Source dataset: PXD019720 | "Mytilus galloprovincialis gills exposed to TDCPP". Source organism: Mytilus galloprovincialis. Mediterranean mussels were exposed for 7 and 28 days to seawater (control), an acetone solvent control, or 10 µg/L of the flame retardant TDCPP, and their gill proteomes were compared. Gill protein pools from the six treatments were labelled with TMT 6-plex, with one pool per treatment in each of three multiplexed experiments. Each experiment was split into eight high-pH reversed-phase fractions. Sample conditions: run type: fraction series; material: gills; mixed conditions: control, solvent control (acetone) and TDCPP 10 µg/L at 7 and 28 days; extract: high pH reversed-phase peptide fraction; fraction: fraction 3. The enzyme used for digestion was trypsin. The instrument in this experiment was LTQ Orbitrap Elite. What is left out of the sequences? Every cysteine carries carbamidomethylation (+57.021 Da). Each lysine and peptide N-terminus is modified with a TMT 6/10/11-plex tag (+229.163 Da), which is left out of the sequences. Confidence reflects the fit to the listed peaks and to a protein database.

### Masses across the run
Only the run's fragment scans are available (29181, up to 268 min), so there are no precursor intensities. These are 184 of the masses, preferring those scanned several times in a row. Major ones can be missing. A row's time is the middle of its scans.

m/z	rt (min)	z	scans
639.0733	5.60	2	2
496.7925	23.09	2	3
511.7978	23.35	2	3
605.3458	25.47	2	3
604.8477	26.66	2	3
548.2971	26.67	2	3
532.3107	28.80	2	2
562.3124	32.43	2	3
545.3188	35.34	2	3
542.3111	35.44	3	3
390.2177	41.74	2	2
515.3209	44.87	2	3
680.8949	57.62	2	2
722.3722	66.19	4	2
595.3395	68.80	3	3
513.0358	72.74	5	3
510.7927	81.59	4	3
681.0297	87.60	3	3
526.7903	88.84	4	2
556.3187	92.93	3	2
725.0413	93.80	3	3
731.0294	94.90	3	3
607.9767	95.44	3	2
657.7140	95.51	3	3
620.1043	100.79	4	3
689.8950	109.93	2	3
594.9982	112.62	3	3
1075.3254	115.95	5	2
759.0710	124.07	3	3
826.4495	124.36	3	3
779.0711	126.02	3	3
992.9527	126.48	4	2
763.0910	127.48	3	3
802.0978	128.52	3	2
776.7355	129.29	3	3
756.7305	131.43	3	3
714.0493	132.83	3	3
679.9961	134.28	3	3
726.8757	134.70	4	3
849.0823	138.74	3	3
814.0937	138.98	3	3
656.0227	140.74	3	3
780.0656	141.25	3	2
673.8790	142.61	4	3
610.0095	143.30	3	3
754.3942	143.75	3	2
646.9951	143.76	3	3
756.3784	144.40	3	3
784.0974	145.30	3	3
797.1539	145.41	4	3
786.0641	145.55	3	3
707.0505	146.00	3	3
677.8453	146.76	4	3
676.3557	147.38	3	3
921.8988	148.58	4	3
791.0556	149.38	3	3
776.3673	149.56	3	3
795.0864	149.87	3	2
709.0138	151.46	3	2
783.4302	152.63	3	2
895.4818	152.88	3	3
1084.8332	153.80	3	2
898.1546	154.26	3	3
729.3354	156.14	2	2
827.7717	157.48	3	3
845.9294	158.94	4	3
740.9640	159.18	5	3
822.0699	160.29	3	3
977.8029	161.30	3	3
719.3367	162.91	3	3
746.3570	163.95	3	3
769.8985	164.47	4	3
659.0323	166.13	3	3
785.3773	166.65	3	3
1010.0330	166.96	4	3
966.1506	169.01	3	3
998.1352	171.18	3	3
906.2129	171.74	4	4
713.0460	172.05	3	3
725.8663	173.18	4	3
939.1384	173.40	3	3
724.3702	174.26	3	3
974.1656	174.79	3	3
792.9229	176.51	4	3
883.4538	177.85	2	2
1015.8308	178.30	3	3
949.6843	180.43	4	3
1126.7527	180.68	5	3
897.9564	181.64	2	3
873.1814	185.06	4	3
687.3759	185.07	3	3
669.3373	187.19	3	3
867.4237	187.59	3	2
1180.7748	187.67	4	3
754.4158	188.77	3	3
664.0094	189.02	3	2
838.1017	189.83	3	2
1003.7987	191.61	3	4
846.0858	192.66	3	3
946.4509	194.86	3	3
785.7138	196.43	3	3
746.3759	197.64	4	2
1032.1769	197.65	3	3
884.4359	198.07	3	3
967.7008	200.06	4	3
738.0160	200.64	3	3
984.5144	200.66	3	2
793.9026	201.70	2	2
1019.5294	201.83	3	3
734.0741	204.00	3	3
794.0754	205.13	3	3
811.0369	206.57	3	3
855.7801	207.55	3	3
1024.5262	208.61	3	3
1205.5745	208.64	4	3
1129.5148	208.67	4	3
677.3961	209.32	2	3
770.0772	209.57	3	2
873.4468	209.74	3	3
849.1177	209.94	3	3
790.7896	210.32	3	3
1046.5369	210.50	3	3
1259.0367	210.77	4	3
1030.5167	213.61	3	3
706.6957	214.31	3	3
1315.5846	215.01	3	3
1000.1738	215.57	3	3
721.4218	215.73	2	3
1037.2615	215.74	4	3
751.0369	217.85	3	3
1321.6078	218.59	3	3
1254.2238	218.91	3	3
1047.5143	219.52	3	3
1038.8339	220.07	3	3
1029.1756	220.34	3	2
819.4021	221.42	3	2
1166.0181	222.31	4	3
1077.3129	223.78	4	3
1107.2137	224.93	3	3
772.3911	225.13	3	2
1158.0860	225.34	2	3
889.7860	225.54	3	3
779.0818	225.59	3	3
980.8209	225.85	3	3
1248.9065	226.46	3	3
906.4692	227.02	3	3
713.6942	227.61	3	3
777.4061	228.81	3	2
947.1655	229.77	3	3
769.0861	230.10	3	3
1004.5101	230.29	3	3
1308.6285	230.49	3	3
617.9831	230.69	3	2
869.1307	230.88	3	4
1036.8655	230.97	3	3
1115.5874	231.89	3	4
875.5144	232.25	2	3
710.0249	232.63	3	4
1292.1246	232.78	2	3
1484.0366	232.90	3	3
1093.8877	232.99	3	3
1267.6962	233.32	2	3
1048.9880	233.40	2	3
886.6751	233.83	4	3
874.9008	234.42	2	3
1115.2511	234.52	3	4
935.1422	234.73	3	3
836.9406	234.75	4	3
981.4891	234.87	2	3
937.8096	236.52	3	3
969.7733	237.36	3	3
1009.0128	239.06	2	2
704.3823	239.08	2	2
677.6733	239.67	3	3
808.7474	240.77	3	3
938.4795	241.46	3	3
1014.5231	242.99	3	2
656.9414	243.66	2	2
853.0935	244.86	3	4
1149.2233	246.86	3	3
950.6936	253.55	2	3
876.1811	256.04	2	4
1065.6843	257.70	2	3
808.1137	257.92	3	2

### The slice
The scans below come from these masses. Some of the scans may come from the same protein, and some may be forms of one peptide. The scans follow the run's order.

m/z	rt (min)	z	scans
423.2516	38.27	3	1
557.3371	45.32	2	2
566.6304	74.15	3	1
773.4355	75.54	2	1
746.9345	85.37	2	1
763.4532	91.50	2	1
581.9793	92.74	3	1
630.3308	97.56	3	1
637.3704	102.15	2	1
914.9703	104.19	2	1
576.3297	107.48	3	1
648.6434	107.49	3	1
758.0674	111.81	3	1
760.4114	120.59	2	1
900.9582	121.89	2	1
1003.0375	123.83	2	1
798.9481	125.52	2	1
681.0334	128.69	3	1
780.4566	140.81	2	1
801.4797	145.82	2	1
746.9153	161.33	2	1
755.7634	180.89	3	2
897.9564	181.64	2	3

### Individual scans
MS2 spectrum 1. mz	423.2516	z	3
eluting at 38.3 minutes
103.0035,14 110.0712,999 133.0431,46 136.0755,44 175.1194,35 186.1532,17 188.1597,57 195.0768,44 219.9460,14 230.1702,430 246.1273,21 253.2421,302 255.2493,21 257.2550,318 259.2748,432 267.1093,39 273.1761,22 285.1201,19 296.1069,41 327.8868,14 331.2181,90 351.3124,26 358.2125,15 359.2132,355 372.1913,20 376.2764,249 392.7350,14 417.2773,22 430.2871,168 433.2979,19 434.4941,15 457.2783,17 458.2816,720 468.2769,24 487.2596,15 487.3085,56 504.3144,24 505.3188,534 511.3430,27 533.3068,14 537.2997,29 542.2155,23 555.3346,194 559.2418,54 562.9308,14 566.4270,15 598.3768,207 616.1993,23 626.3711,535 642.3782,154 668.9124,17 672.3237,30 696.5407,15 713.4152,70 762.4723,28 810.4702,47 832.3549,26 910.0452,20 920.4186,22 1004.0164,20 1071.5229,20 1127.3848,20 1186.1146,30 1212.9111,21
Top hit: EVPAHEK (confident, 99%)
Fragment annotation: H immonium at 110.07, tag ion at 230.17, internal HE at 267.11, a_1 at 331.22, b_1 at 359.21, y_1 at 376.28, a_2 at 430.29, b_2 at 458.28, y_2-H2O at 487.31, y_2 at 505.32, b_3 at 555.33, a_4 at 598.38, b_4 at 626.37, y_3 at 642.38, y_4 at 713.42, y_5 at 810.47

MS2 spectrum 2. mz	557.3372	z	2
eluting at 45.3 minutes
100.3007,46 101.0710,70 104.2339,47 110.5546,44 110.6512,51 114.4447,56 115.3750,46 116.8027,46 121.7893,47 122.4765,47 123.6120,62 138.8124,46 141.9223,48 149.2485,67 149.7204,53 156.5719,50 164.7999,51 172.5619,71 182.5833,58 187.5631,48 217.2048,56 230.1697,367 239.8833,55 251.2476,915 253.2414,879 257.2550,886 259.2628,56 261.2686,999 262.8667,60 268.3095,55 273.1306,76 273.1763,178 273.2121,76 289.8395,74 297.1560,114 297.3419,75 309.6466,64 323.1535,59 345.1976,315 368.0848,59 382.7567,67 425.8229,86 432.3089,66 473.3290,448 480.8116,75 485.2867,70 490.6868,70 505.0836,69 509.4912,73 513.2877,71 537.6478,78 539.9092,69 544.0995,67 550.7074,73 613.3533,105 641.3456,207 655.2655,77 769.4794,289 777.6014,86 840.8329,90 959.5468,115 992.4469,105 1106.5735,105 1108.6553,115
Top hit: no peptide assigned

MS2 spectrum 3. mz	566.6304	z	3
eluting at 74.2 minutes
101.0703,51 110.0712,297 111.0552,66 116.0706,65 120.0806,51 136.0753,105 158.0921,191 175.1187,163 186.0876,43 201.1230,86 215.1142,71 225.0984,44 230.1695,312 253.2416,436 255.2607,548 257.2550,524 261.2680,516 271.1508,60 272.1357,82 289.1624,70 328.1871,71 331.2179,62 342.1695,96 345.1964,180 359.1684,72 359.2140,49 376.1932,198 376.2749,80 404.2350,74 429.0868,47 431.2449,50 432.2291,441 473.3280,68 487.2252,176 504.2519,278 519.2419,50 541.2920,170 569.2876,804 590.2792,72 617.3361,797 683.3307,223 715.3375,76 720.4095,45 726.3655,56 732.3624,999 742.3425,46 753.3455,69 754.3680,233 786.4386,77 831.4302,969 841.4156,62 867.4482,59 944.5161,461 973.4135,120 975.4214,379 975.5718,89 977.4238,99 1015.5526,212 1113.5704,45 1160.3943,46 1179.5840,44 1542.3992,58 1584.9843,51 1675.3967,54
Top hit: DSHNALVDIQSGGR (confident, 99%)
Fragment annotation: Q immonium at 101.07, H immonium at 110.07, y_1-NH3 at 158.09, y_1 at 175.12, internal NA at 186.09, y_2-NH3 at 215.11, internal SH at 225.10, tag ion at 230.17, y_3-H2O at 271.15, y_3-NH3 at 272.14, y_3 at 289.16, internal LVD at 328.19, b_4++ at 342.17, b_1 at 345.20, y_4-NH3 at 359.17, y_4 at 376.19, a_2 at 404.24, b_2 at 432.23, y_5-NH3 at 487.23, y_5 at 504.25, a_3 at 541.29, b_3 at 569.29, y_6 at 617.34, b_4 at 683.33, y_7-NH3 at 715.34, y_7 at 732.36, b_5 at 754.37, y_8 at 831.43, b_6 at 867.45, y_9 at 944.52, y_10 at 1015.55

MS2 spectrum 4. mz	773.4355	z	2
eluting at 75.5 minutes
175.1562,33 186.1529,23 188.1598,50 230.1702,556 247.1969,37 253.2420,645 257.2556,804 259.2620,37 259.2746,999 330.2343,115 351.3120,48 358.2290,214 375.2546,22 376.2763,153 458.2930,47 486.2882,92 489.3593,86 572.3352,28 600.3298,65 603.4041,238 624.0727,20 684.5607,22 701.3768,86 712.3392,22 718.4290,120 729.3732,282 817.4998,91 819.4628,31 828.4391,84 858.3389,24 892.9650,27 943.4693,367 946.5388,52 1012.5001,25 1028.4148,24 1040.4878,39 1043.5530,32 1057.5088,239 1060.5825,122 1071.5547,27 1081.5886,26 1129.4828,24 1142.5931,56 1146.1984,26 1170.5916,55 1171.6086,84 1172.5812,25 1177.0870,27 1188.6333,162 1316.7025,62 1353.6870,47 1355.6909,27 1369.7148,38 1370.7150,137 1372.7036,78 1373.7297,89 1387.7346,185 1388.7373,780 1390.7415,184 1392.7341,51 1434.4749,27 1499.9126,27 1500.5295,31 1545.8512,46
Top hit: QQNEVDNLK (confident, 99%)
Fragment annotation: tag ion at 230.17, a_1 at 330.23, b_1 at 358.23, y_1 at 376.28, a_2 at 458.29, b_2 at 486.29, y_2 at 489.36, a_3 at 572.34, b_3 at 600.33, y_3 at 603.40, a_4 at 701.38, b_4-NH3 at 712.34, y_4 at 718.43, b_4 at 729.37, y_5 at 817.50, b_5 at 828.44, b_6 at 943.47, y_6 at 946.54, b_7-NH3 at 1040.49, y_7-NH3 at 1043.55, b_7 at 1057.51, y_7 at 1060.58, a_8 at 1142.59, b_8 at 1170.59, y_8-NH3 at 1171.61, y_8 at 1188.63

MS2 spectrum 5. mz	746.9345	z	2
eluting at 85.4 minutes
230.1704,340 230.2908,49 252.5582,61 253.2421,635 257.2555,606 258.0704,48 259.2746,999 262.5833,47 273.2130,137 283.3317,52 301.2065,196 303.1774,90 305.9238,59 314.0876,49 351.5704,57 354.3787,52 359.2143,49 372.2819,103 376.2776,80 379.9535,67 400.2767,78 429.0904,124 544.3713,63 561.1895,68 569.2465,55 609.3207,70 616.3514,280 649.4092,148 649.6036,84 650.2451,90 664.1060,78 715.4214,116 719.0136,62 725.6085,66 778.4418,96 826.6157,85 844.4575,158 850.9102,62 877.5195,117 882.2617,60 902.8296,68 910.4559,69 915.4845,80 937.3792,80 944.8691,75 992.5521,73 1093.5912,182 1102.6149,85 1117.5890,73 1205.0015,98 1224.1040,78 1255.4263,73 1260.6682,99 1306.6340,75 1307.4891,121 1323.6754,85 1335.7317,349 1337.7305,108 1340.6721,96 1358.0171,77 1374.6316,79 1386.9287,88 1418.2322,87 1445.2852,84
Top hit: AVTDVEATTK (confident, 99%)
Fragment annotation: tag ion at 230.17, a_1 at 273.21, b_1 at 301.21, a_2 at 372.28, y_1 at 376.28, b_2 at 400.28, b_4 at 616.35, y_4 at 649.41, b_5 at 715.42, y_5 at 778.44, b_6 at 844.46, y_6 at 877.52, b_7 at 915.48, y_7 at 992.55, y_8 at 1093.59, b_9 at 1117.59

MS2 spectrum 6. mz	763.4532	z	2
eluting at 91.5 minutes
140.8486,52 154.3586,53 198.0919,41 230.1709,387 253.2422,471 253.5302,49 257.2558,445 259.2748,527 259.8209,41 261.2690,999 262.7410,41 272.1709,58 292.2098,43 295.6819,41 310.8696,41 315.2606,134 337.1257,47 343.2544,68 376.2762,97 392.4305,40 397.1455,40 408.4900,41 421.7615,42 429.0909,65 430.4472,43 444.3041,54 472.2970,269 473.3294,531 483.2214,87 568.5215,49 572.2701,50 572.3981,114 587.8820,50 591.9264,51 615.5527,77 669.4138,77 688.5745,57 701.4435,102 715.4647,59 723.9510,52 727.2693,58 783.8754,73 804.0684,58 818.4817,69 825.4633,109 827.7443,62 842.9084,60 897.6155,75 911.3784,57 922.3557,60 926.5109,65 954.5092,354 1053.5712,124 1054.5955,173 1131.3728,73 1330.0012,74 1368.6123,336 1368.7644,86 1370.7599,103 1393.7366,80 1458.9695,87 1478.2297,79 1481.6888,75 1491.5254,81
Top hit: IEPQQEVPK (confident, 99%)
Fragment annotation: tag ion at 230.17, a_1 at 315.26, b_1 at 343.25, y_1 at 376.28, a_2 at 444.30, b_2 at 472.30, y_2 at 473.33, internal EPQQ at 483.22, y_3 at 572.40, y_4 at 701.44, b_5 at 825.46, a_6 at 926.51, b_6 at 954.51, b_7 at 1053.57

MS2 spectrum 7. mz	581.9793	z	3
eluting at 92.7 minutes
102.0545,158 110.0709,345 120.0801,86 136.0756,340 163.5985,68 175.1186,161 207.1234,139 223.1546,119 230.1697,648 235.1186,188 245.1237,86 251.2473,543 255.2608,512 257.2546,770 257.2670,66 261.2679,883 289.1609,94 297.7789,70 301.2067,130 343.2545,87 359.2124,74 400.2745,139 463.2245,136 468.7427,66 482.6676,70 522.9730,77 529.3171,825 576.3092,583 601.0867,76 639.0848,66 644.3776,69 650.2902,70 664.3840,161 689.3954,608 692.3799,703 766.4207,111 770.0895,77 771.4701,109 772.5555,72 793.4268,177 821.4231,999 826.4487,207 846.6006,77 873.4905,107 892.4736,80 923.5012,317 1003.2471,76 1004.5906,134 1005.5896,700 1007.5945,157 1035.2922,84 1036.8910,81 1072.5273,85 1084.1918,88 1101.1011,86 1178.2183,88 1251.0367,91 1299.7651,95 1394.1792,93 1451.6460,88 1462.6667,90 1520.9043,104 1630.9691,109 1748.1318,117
Top hit: AVEYEPHILNSSR (confident, 99%)
Fragment annotation: E immonium at 102.05, H immonium at 110.07, Y immonium at 136.08, y_1 at 175.12, internal PH-CO at 207.12, tag ion at 230.17, internal PH at 235.12, y_2-NH3 at 245.12, b_1 at 301.21, b_2 at 400.27, y_4 at 463.22, b_3 at 529.32, y_5 at 576.31, a_4 at 664.38, y_6 at 689.40, b_4 at 692.38, a_5 at 793.43, b_5 at 821.42, y_7 at 826.45, y_8 at 923.50

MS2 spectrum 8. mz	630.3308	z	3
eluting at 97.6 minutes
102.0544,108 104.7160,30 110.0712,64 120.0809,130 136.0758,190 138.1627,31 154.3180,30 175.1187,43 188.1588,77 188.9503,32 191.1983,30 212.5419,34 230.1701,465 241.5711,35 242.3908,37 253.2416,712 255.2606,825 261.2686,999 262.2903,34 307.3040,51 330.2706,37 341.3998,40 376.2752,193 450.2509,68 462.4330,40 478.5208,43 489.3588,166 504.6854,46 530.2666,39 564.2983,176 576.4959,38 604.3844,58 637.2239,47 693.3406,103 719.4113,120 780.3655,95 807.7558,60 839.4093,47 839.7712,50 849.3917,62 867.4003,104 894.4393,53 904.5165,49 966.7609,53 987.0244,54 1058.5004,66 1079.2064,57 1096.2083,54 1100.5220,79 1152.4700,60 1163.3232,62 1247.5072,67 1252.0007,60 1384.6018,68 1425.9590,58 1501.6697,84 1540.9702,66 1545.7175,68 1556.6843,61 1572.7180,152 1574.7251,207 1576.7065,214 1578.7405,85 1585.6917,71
Top hit: GYNESSFRDDLK (confident, 99%)
Fragment annotation: E immonium at 102.05, F immonium at 120.08, Y immonium at 136.08, tag ion at 230.17, y_1 at 376.28, b_2 at 450.25, y_2 at 489.36, b_3 at 564.30, y_3 at 604.38, b_4 at 693.34, y_4 at 719.41, b_5 at 780.37, a_6 at 839.41, b_6-H2O at 849.39, b_6 at 867.40

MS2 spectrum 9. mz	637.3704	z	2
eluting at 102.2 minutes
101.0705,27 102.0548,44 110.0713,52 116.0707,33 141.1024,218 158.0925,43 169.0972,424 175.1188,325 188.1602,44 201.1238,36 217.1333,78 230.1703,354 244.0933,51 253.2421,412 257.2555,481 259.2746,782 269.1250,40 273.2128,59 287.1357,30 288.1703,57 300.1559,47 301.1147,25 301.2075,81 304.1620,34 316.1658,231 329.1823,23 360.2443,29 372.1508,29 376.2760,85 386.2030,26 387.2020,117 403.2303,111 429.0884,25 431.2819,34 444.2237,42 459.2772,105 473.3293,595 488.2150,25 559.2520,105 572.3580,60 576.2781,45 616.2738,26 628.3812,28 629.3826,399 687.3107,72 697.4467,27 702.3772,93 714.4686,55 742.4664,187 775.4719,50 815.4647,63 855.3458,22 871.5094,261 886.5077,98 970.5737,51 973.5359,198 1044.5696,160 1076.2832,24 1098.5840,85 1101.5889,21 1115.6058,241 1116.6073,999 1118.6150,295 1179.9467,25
Top hit: ASALGIEVER (confident, 99%)
Fragment annotation: E immonium at 102.05, y_1-NH3 at 158.09, y_1 at 175.12, tag ion at 230.17, a_1 at 273.21, y_2-NH3 at 287.14, internal GIE at 300.16, b_1 at 301.21, y_2 at 304.16, internal SALG at 329.18, a_2 at 360.24, y_3-NH3 at 386.20, y_3 at 403.23, a_3 at 431.28, b_3 at 459.28, b_4 at 572.36, b_5 at 629.38, y_6 at 702.38, a_6 at 714.47, b_6 at 742.47, y_7 at 815.46, b_7 at 871.51, y_8 at 886.51, b_8 at 970.57, y_9 at 973.54

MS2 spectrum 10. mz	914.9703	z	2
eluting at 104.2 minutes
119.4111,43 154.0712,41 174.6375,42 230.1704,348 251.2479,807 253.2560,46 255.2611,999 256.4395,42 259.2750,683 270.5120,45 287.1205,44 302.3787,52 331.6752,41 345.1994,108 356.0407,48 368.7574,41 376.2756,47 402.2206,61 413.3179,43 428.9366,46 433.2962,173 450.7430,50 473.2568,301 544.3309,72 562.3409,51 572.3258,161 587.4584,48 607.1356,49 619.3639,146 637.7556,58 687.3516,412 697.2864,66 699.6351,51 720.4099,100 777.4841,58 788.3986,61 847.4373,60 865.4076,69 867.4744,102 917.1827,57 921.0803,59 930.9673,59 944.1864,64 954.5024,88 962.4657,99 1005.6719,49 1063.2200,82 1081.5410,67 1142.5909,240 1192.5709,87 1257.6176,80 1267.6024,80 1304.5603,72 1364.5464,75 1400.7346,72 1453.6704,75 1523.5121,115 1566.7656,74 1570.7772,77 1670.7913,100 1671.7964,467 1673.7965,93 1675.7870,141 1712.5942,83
Top hit: DGAVDTSSFTGEGK (confident, 99%)
Fragment annotation: tag ion at 230.17, b_1 at 345.20, y_1 at 376.28, b_2 at 402.22, y_2 at 433.30, b_3 at 473.26, y_3-H2O at 544.33, y_3 at 562.34, b_4 at 572.33, y_4 at 619.36, b_5 at 687.35, y_5 at 720.41, b_6 at 788.40, y_6 at 867.47, y_7 at 954.50, b_8 at 962.47, y_9 at 1142.59, b_10-H2O at 1192.57, y_10 at 1257.62, b_11 at 1267.60, b_13 at 1453.67

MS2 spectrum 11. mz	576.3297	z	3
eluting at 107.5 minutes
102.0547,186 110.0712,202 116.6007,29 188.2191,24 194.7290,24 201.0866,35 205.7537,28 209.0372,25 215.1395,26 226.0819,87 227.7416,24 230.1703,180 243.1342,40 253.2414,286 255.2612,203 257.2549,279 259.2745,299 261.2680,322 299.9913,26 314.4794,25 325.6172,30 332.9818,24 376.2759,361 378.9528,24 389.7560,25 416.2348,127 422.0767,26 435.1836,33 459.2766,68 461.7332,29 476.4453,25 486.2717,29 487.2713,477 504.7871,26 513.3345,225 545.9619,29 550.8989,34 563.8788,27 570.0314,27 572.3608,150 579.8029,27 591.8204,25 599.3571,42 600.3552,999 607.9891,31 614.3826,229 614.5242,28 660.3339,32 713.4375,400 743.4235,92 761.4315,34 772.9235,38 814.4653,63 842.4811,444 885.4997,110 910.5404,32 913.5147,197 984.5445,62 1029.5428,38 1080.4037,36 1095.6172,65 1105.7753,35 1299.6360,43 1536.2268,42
Top hit: GEAIIEAAETHK (confident, 99%)
Fragment annotation: E immonium at 102.05, H immonium at 110.07, internal EA at 201.09, internal IE-CO at 215.14, tag ion at 230.17, internal IE at 243.13, y_1 at 376.28, b_2 at 416.23, a_3 at 459.28, b_3 at 487.27, y_2 at 513.33, a_4 at 572.36, b_4 at 600.36, y_3 at 614.38, b_5 at 713.44, y_4 at 743.42, y_5 at 814.47, b_6 at 842.48, y_6 at 885.50, b_7 at 913.51

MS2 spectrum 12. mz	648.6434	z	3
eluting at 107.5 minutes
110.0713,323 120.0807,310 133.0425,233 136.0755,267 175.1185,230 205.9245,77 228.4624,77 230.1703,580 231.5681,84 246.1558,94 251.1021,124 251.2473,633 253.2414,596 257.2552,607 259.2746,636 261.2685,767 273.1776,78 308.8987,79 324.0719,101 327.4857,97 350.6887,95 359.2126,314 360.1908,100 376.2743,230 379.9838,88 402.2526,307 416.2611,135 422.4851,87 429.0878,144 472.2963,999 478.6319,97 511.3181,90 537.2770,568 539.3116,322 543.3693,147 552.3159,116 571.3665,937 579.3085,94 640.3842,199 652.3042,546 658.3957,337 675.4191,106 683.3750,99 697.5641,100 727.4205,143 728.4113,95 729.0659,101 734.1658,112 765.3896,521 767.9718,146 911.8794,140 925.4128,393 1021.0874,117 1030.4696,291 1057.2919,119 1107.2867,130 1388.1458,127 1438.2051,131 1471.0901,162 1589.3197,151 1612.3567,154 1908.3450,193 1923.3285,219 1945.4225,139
Top hit: ELVSCSNCLDYQAR (confident, 99%)
Fragment annotation: C(cam) immonium at 133.04, Y immonium at 136.08, y_1 at 175.12, tag ion at 230.17, y_2 at 246.16, b_1 at 359.21, b_2 at 472.30, y_4 at 537.28, a_3 at 543.37, b_3 at 571.37, b_4-H2O at 640.38, y_5 at 652.30, b_4 at 658.40, y_6 at 765.39, y_7 at 925.41

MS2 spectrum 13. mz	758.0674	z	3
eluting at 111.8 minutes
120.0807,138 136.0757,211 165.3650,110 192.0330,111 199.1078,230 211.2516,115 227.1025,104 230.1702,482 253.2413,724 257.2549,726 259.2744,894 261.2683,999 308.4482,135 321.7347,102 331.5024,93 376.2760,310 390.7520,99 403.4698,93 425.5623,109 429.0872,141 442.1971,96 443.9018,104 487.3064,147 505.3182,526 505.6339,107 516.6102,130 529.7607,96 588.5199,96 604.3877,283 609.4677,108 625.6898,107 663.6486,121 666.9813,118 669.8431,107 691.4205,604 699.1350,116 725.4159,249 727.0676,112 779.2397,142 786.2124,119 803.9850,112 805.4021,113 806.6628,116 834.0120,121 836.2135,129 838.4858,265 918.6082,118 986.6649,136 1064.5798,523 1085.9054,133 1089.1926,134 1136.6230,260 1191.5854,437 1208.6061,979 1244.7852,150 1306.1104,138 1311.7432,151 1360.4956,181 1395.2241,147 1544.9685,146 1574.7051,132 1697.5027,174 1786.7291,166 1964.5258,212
Top hit: IRNEYTSDPEFSVEK (fairly confident, 90%)
Fragment annotation: F immonium at 120.08, Y immonium at 136.08, tag ion at 230.17, y_1 at 376.28, y_2-H2O at 487.31, y_2 at 505.32, y_3 at 604.39, y_4 at 691.42, b_4-NH3 at 725.42, y_5 at 838.49, y_7 at 1064.58, b_8-NH3 at 1191.59, b_8 at 1208.61

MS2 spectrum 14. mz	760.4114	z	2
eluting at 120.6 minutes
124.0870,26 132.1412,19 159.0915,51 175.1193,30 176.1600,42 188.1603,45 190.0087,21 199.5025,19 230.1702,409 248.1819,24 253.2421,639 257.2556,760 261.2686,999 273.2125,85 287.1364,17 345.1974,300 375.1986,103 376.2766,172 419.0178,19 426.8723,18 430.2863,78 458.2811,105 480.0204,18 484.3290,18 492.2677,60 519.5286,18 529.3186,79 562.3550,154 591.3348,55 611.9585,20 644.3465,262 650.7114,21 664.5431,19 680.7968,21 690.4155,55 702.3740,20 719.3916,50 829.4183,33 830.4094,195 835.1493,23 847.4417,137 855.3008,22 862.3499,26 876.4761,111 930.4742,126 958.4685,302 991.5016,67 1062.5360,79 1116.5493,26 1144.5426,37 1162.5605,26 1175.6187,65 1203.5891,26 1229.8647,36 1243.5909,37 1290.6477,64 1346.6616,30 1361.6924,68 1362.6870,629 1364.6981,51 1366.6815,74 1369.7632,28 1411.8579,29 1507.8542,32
Top hit: DLADDAQWK (confident, 99%)
Fragment annotation: W immonium at 159.09, tag ion at 230.17, b_1 at 345.20, y_1 at 376.28, a_2 at 430.29, b_2 at 458.28, b_3 at 529.32, y_2 at 562.36, b_4 at 644.35, y_3 at 690.42, b_6 at 830.41, y_5 at 876.48, a_7 at 930.47, b_7 at 958.47, y_6 at 991.50, y_7 at 1062.54, a_8 at 1116.55, b_8 at 1144.54, y_8 at 1175.62

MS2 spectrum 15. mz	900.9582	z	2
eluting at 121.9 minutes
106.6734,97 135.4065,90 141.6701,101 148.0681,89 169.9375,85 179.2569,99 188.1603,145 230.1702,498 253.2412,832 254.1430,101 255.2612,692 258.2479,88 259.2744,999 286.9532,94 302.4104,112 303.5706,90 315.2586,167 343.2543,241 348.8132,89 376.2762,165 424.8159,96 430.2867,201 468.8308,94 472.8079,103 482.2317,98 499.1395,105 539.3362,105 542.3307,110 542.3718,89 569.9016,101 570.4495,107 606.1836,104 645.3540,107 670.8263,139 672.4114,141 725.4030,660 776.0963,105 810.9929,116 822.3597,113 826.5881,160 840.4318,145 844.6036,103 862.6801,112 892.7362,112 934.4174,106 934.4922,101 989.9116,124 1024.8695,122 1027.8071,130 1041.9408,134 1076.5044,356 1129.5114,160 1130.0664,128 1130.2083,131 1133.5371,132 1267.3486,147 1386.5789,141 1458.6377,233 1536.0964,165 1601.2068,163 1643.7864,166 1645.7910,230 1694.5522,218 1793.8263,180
Top hit: LSLECEN[+0.9840]GEYK (confident, 99%)
Fragment annotation: tag ion at 230.17, a_1 at 315.26, b_1 at 343.25, y_1 at 376.28, b_2 at 430.29, y_2 at 539.34, b_4 at 672.41, y_4 at 725.40, y_5 at 840.43, b_7 at 1076.50, y_7 at 1129.51, b_8 at 1133.54

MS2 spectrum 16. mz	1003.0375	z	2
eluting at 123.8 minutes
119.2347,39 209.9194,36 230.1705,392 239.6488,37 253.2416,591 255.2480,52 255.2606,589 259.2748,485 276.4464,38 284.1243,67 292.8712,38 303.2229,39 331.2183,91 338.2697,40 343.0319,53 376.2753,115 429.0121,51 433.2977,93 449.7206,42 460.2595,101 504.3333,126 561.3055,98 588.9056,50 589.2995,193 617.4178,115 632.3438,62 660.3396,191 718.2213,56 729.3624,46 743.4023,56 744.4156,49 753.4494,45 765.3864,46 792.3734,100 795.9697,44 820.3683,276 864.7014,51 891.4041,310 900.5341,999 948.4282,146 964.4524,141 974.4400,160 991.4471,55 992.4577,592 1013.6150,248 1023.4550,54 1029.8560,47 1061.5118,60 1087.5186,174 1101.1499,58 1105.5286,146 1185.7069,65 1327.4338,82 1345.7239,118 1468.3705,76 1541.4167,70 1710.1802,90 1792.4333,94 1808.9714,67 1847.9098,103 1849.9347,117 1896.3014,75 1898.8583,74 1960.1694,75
Top hit: TEEACATLPGELAGK (confident, 99%)
Fragment annotation: tag ion at 230.17, internal PGE at 284.12, a_1 at 303.22, b_1 at 331.22, y_1 at 376.28, y_2 at 433.30, b_2 at 460.26, y_3 at 504.33, a_3 at 561.31, b_3 at 589.30, y_4 at 617.42, a_4 at 632.34, b_4 at 660.34, a_5 at 792.37, b_5 at 820.37, b_6 at 891.40, y_7 at 900.53, a_7 at 964.45, b_7-H2O at 974.44, b_7 at 992.46, y_8 at 1013.62, b_8-H2O at 1087.52, b_8 at 1105.53, y_10 at 1185.71, y_11 at 1345.72

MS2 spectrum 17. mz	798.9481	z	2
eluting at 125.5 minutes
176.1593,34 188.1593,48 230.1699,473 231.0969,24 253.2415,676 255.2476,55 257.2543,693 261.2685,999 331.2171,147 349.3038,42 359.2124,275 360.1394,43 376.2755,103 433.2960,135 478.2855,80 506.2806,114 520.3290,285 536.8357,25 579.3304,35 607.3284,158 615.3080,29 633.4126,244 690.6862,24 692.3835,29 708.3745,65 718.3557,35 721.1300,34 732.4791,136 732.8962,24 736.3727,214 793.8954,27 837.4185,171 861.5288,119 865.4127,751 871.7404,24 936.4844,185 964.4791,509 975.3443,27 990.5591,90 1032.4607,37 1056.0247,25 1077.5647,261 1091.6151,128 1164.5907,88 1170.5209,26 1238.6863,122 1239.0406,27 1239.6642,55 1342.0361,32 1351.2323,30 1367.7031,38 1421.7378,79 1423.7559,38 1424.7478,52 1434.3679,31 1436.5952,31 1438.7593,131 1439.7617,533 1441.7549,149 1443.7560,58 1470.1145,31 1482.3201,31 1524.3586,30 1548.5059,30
Top hit: EFTEEVISGK (confident, 99%)
Fragment annotation: tag ion at 230.17, internal TE at 231.10, a_1 at 331.22, b_1 at 359.21, internal TEE at 360.14, y_1 at 376.28, y_2 at 433.30, a_2 at 478.29, b_2 at 506.28, y_3 at 520.33, a_3 at 579.33, b_3 at 607.33, y_4 at 633.41, a_4 at 708.37, b_4-H2O at 718.36, y_5 at 732.48, b_4 at 736.37, a_5 at 837.42, y_6 at 861.53, b_5 at 865.41, a_6 at 936.48, b_6 at 964.48, y_7 at 990.56, b_7 at 1077.56, y_8 at 1091.62, b_8 at 1164.59, y_9 at 1238.69

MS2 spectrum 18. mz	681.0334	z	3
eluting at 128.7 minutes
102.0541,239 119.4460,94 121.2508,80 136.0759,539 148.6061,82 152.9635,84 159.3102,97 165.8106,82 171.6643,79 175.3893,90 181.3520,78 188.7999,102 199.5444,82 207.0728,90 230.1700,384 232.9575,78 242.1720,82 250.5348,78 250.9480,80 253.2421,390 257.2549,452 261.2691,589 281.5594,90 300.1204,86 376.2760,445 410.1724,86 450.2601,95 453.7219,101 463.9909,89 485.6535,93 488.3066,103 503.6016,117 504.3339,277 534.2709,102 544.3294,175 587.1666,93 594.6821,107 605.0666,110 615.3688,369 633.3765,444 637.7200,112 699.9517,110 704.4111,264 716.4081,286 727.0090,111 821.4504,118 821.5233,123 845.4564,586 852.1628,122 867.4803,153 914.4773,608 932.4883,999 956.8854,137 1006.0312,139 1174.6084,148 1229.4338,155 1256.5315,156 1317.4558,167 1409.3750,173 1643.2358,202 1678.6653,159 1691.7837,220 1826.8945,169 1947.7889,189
Top hit: INSATESLEYAEQK (confident, 99%)
Fragment annotation: E immonium at 102.05, Y immonium at 136.08, tag ion at 230.17, y_1 at 376.28, y_2 at 504.33, b_3 at 544.33, b_4 at 615.37, y_3 at 633.38, y_4 at 704.41, b_5 at 716.41, b_6 at 845.46, y_5 at 867.48, b_7-H2O at 914.48, b_7 at 932.49, b_9 at 1174.61

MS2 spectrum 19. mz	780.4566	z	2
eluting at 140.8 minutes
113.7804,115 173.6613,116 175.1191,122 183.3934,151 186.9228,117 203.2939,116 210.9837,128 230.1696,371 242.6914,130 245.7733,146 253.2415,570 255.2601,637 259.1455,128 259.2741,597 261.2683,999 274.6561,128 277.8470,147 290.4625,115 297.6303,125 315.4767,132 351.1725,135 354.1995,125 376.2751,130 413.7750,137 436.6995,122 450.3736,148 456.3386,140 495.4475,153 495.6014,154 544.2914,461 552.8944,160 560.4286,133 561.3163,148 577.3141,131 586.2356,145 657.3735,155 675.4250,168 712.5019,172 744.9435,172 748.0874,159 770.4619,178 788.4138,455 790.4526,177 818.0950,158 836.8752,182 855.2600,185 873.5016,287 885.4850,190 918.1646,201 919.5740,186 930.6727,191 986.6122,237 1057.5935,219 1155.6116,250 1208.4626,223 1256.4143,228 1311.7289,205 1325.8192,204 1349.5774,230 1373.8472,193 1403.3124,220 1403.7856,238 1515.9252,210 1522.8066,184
Top hit: GAADLIDGIEK (fairly confident, 90%)
Fragment annotation: tag ion at 230.17, y_1 at 376.28, b_4 at 544.29, b_5 at 657.37, y_4 at 675.43, b_6 at 770.46, y_5 at 790.45, b_7 at 885.49

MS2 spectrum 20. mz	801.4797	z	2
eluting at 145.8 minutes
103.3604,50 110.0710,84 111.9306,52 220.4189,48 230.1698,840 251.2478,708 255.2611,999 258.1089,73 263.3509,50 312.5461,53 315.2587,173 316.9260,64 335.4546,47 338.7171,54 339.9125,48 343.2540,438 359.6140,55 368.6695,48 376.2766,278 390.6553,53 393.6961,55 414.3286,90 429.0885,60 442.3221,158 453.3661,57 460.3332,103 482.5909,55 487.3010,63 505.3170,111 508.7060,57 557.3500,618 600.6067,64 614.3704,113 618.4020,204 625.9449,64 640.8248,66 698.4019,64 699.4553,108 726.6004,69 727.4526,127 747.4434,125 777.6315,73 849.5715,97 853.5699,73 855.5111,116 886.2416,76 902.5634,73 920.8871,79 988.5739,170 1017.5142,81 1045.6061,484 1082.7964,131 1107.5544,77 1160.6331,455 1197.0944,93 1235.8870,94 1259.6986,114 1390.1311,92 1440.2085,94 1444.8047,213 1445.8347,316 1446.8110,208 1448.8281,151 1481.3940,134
Top hit: LVN[+0.9840]GIQELEK (confident, 99%)
Fragment annotation: tag ion at 230.17, a_1 at 315.26, b_1 at 343.25, y_1 at 376.28, a_2 at 414.33, b_2 at 442.32, y_2 at 505.32, b_3 at 557.35, b_4 at 614.37, y_3 at 618.40, a_5 at 699.46, b_5 at 727.45, y_4 at 747.44, b_6 at 855.51, y_7 at 1045.61, y_8 at 1160.63, y_9 at 1259.70

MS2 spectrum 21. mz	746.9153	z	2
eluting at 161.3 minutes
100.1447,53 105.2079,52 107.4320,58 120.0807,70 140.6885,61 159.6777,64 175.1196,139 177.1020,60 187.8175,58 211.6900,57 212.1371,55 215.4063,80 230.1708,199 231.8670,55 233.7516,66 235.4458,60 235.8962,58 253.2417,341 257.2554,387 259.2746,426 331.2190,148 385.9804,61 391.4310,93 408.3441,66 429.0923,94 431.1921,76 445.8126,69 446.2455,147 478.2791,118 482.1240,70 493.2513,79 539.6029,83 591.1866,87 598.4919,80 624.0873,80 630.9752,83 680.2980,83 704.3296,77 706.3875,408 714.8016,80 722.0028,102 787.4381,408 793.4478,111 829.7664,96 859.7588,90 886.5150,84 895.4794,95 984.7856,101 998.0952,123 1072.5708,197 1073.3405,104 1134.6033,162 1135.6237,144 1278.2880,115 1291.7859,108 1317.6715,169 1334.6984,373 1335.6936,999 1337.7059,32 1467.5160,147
Top hit: ESIIDVEGFVR (confident, 99%)
Fragment annotation: F immonium at 120.08, y_1 at 175.12, tag ion at 230.17, a_1 at 331.22, b_2 at 446.25, y_4 at 478.28, y_6 at 706.39, b_5 at 787.44, b_6 at 886.52, b_8 at 1072.57, y_10 at 1134.60

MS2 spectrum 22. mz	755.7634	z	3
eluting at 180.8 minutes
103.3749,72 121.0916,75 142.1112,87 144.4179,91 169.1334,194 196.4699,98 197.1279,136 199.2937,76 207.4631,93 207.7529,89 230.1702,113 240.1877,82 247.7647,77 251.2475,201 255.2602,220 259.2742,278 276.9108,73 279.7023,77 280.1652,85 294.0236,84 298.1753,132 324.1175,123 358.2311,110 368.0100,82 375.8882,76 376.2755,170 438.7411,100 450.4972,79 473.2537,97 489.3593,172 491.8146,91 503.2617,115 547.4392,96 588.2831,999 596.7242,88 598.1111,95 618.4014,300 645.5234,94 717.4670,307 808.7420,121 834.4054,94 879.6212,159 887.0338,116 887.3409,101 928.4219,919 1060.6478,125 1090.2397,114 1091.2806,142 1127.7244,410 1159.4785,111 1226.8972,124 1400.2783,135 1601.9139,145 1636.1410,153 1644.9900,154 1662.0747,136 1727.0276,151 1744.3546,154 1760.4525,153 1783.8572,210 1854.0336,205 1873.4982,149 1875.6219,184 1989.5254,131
Top hit: GADDPQDPLPVTIVELK (confident, 99%)
Fragment annotation: tag ion at 230.17, internal PVT-H2O at 280.17, internal PVT at 298.18, b_2 at 358.23, y_1 at 376.28, b_3 at 473.25, y_2 at 489.36, b_4 at 588.28, y_3 at 618.40, y_4 at 717.47, b_7 at 928.42, y_8 at 1127.72

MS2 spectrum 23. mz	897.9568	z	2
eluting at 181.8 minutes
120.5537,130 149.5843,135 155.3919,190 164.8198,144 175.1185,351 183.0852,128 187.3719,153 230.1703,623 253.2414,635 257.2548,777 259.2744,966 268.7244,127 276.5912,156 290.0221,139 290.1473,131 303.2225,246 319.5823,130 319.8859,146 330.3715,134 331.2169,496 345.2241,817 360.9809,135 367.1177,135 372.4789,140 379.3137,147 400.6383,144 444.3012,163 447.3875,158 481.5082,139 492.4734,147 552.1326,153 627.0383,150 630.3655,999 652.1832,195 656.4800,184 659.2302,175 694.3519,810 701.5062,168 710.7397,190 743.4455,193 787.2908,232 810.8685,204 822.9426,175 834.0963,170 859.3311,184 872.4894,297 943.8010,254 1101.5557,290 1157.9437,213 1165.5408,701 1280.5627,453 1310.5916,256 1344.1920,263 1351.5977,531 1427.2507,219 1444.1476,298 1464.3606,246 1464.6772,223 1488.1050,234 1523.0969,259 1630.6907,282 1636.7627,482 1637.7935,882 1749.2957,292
Top hit: TIADLENDFSDGLR (confident, 99%)
Fragment annotation: y_1 at 175.12, tag ion at 230.17, a_1 at 303.22, b_1 at 331.22, y_3 at 345.22, b_2 at 444.30, b_4 at 630.37, y_6 at 694.35, b_5 at 743.45, b_6 at 872.49, b_8 at 1101.56, y_10 at 1165.54, y_11 at 1280.56, y_12 at 1351.60, y_13 at 1464.68

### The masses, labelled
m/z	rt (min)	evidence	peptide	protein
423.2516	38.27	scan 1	EVPAHEK	Coatomer subunit beta (A0A8B6F1F4)
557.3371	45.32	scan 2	unknown	-
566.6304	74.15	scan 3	DSHNALVDIQSGGR	Eukaryotic translation initiation factor 3 subunit C (A0A8B6D4L3)
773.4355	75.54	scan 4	QQNEVDNLK	UspA domain-containing protein (A0A8B6GA85)
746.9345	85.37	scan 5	AVTDVEATTK	DNA-(apurinic or apyrimidinic site) endonuclease (A0A8B6E5F8)
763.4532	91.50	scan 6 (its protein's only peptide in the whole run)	IEPQQEVPK	Reticulon-like protein (A0A8B6EAE0) (rests on one peptide)
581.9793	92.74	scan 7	AVEYEPHILNSSR	Speckle targeted PIP5K1A-regulated poly(A) polymerase (A0A8B6EVB3)
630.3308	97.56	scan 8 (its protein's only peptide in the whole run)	GYNESSFRDDLK	Dynein heavy chain AAA module D4 domain-containing protein (A0A8B6DM98) (rests on one peptide)
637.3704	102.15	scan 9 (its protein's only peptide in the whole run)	ASALGIEVER	Glycine dehydrogenase (A0A8B6END4) (rests on one peptide)
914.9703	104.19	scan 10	DGAVDTSSFTGEGK	protein-disulfide reductase (A0A8B6C4N8)
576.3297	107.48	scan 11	GEAIIEAAETHK	UspA domain-containing protein (A0A8B6GA85)
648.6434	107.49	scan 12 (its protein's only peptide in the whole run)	ELVSCSNCLDYQAR	serine--tRNA ligase (A0A8B6DXE5) (rests on one peptide)
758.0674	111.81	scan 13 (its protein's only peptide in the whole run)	IRNEYTSDPEFSVEK	Dynein heavy chain coiled coil stalk domain-containing protein (A0A8B6CI07) (rests on one peptide)
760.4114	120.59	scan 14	DLADDAQWK	Calponin-homology (CH) domain-containing protein (A0A8B6CFZ5)
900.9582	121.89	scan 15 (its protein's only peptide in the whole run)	LSLECEN[+0.9840]GEYK	Elongation factor 1 alpha-like protein (A0A8B6H473) (rests on one peptide)
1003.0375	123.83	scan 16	TEEACATLPGELAGK	Creatine kinase (A0A8B6G3F1)
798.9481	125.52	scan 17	EFTEEVISGK	Glucose-6-phosphate isomerase (A0A8B6H328)
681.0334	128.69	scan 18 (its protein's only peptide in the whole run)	INSATESLEYAEQK	Guanylate kinase (A0A8B6E4G6) (rests on one peptide)
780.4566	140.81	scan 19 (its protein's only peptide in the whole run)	GAADLIDGIEK	Uncharacterized protein (A0A8B6HNK7) (rests on one peptide)
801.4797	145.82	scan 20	LVN[+0.9840]GIQELEK	Creatine kinase (A0A8B6G3F1)
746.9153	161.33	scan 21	ESIIDVEGFVR	Aspartate--tRNA ligase, cytoplasmic (A0A8B6CBE7)
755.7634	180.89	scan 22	GADDPQDPLPVTIVELK	Speckle targeted PIP5K1A-regulated poly(A) polymerase (A0A8B6EVB3)
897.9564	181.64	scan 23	TIADLENDFSDGLR	Calponin-homology (CH) domain-containing protein (A0A8B6CFZ5)

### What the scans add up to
- Scans 4 and 11: 2 peptides of UspA domain-containing protein (MGAL_10B067044, A0A8B6GA85). These scans cover residues 70-78 and 110-121 of its 160 residues.
- Scans 7 and 22: 2 peptides of Speckle targeted PIP5K1A-regulated poly(A) polymerase (MGAL_10B014408, A0A8B6EVB3). These scans cover residues 110-122 and 339-355 of its 978 residues.
- Scans 14 and 23: 2 peptides of Calponin-homology (CH) domain-containing protein (MGAL_10B092334A, A0A8B6CFZ5). These scans cover residues 23-31 and 52-65 of its 452 residues.
- Scans 16 and 20: 2 peptides of Creatine kinase (MGAL_10B039074, A0A8B6G3F1). These scans cover residues 149-163 and 243-252 of its 341 residues.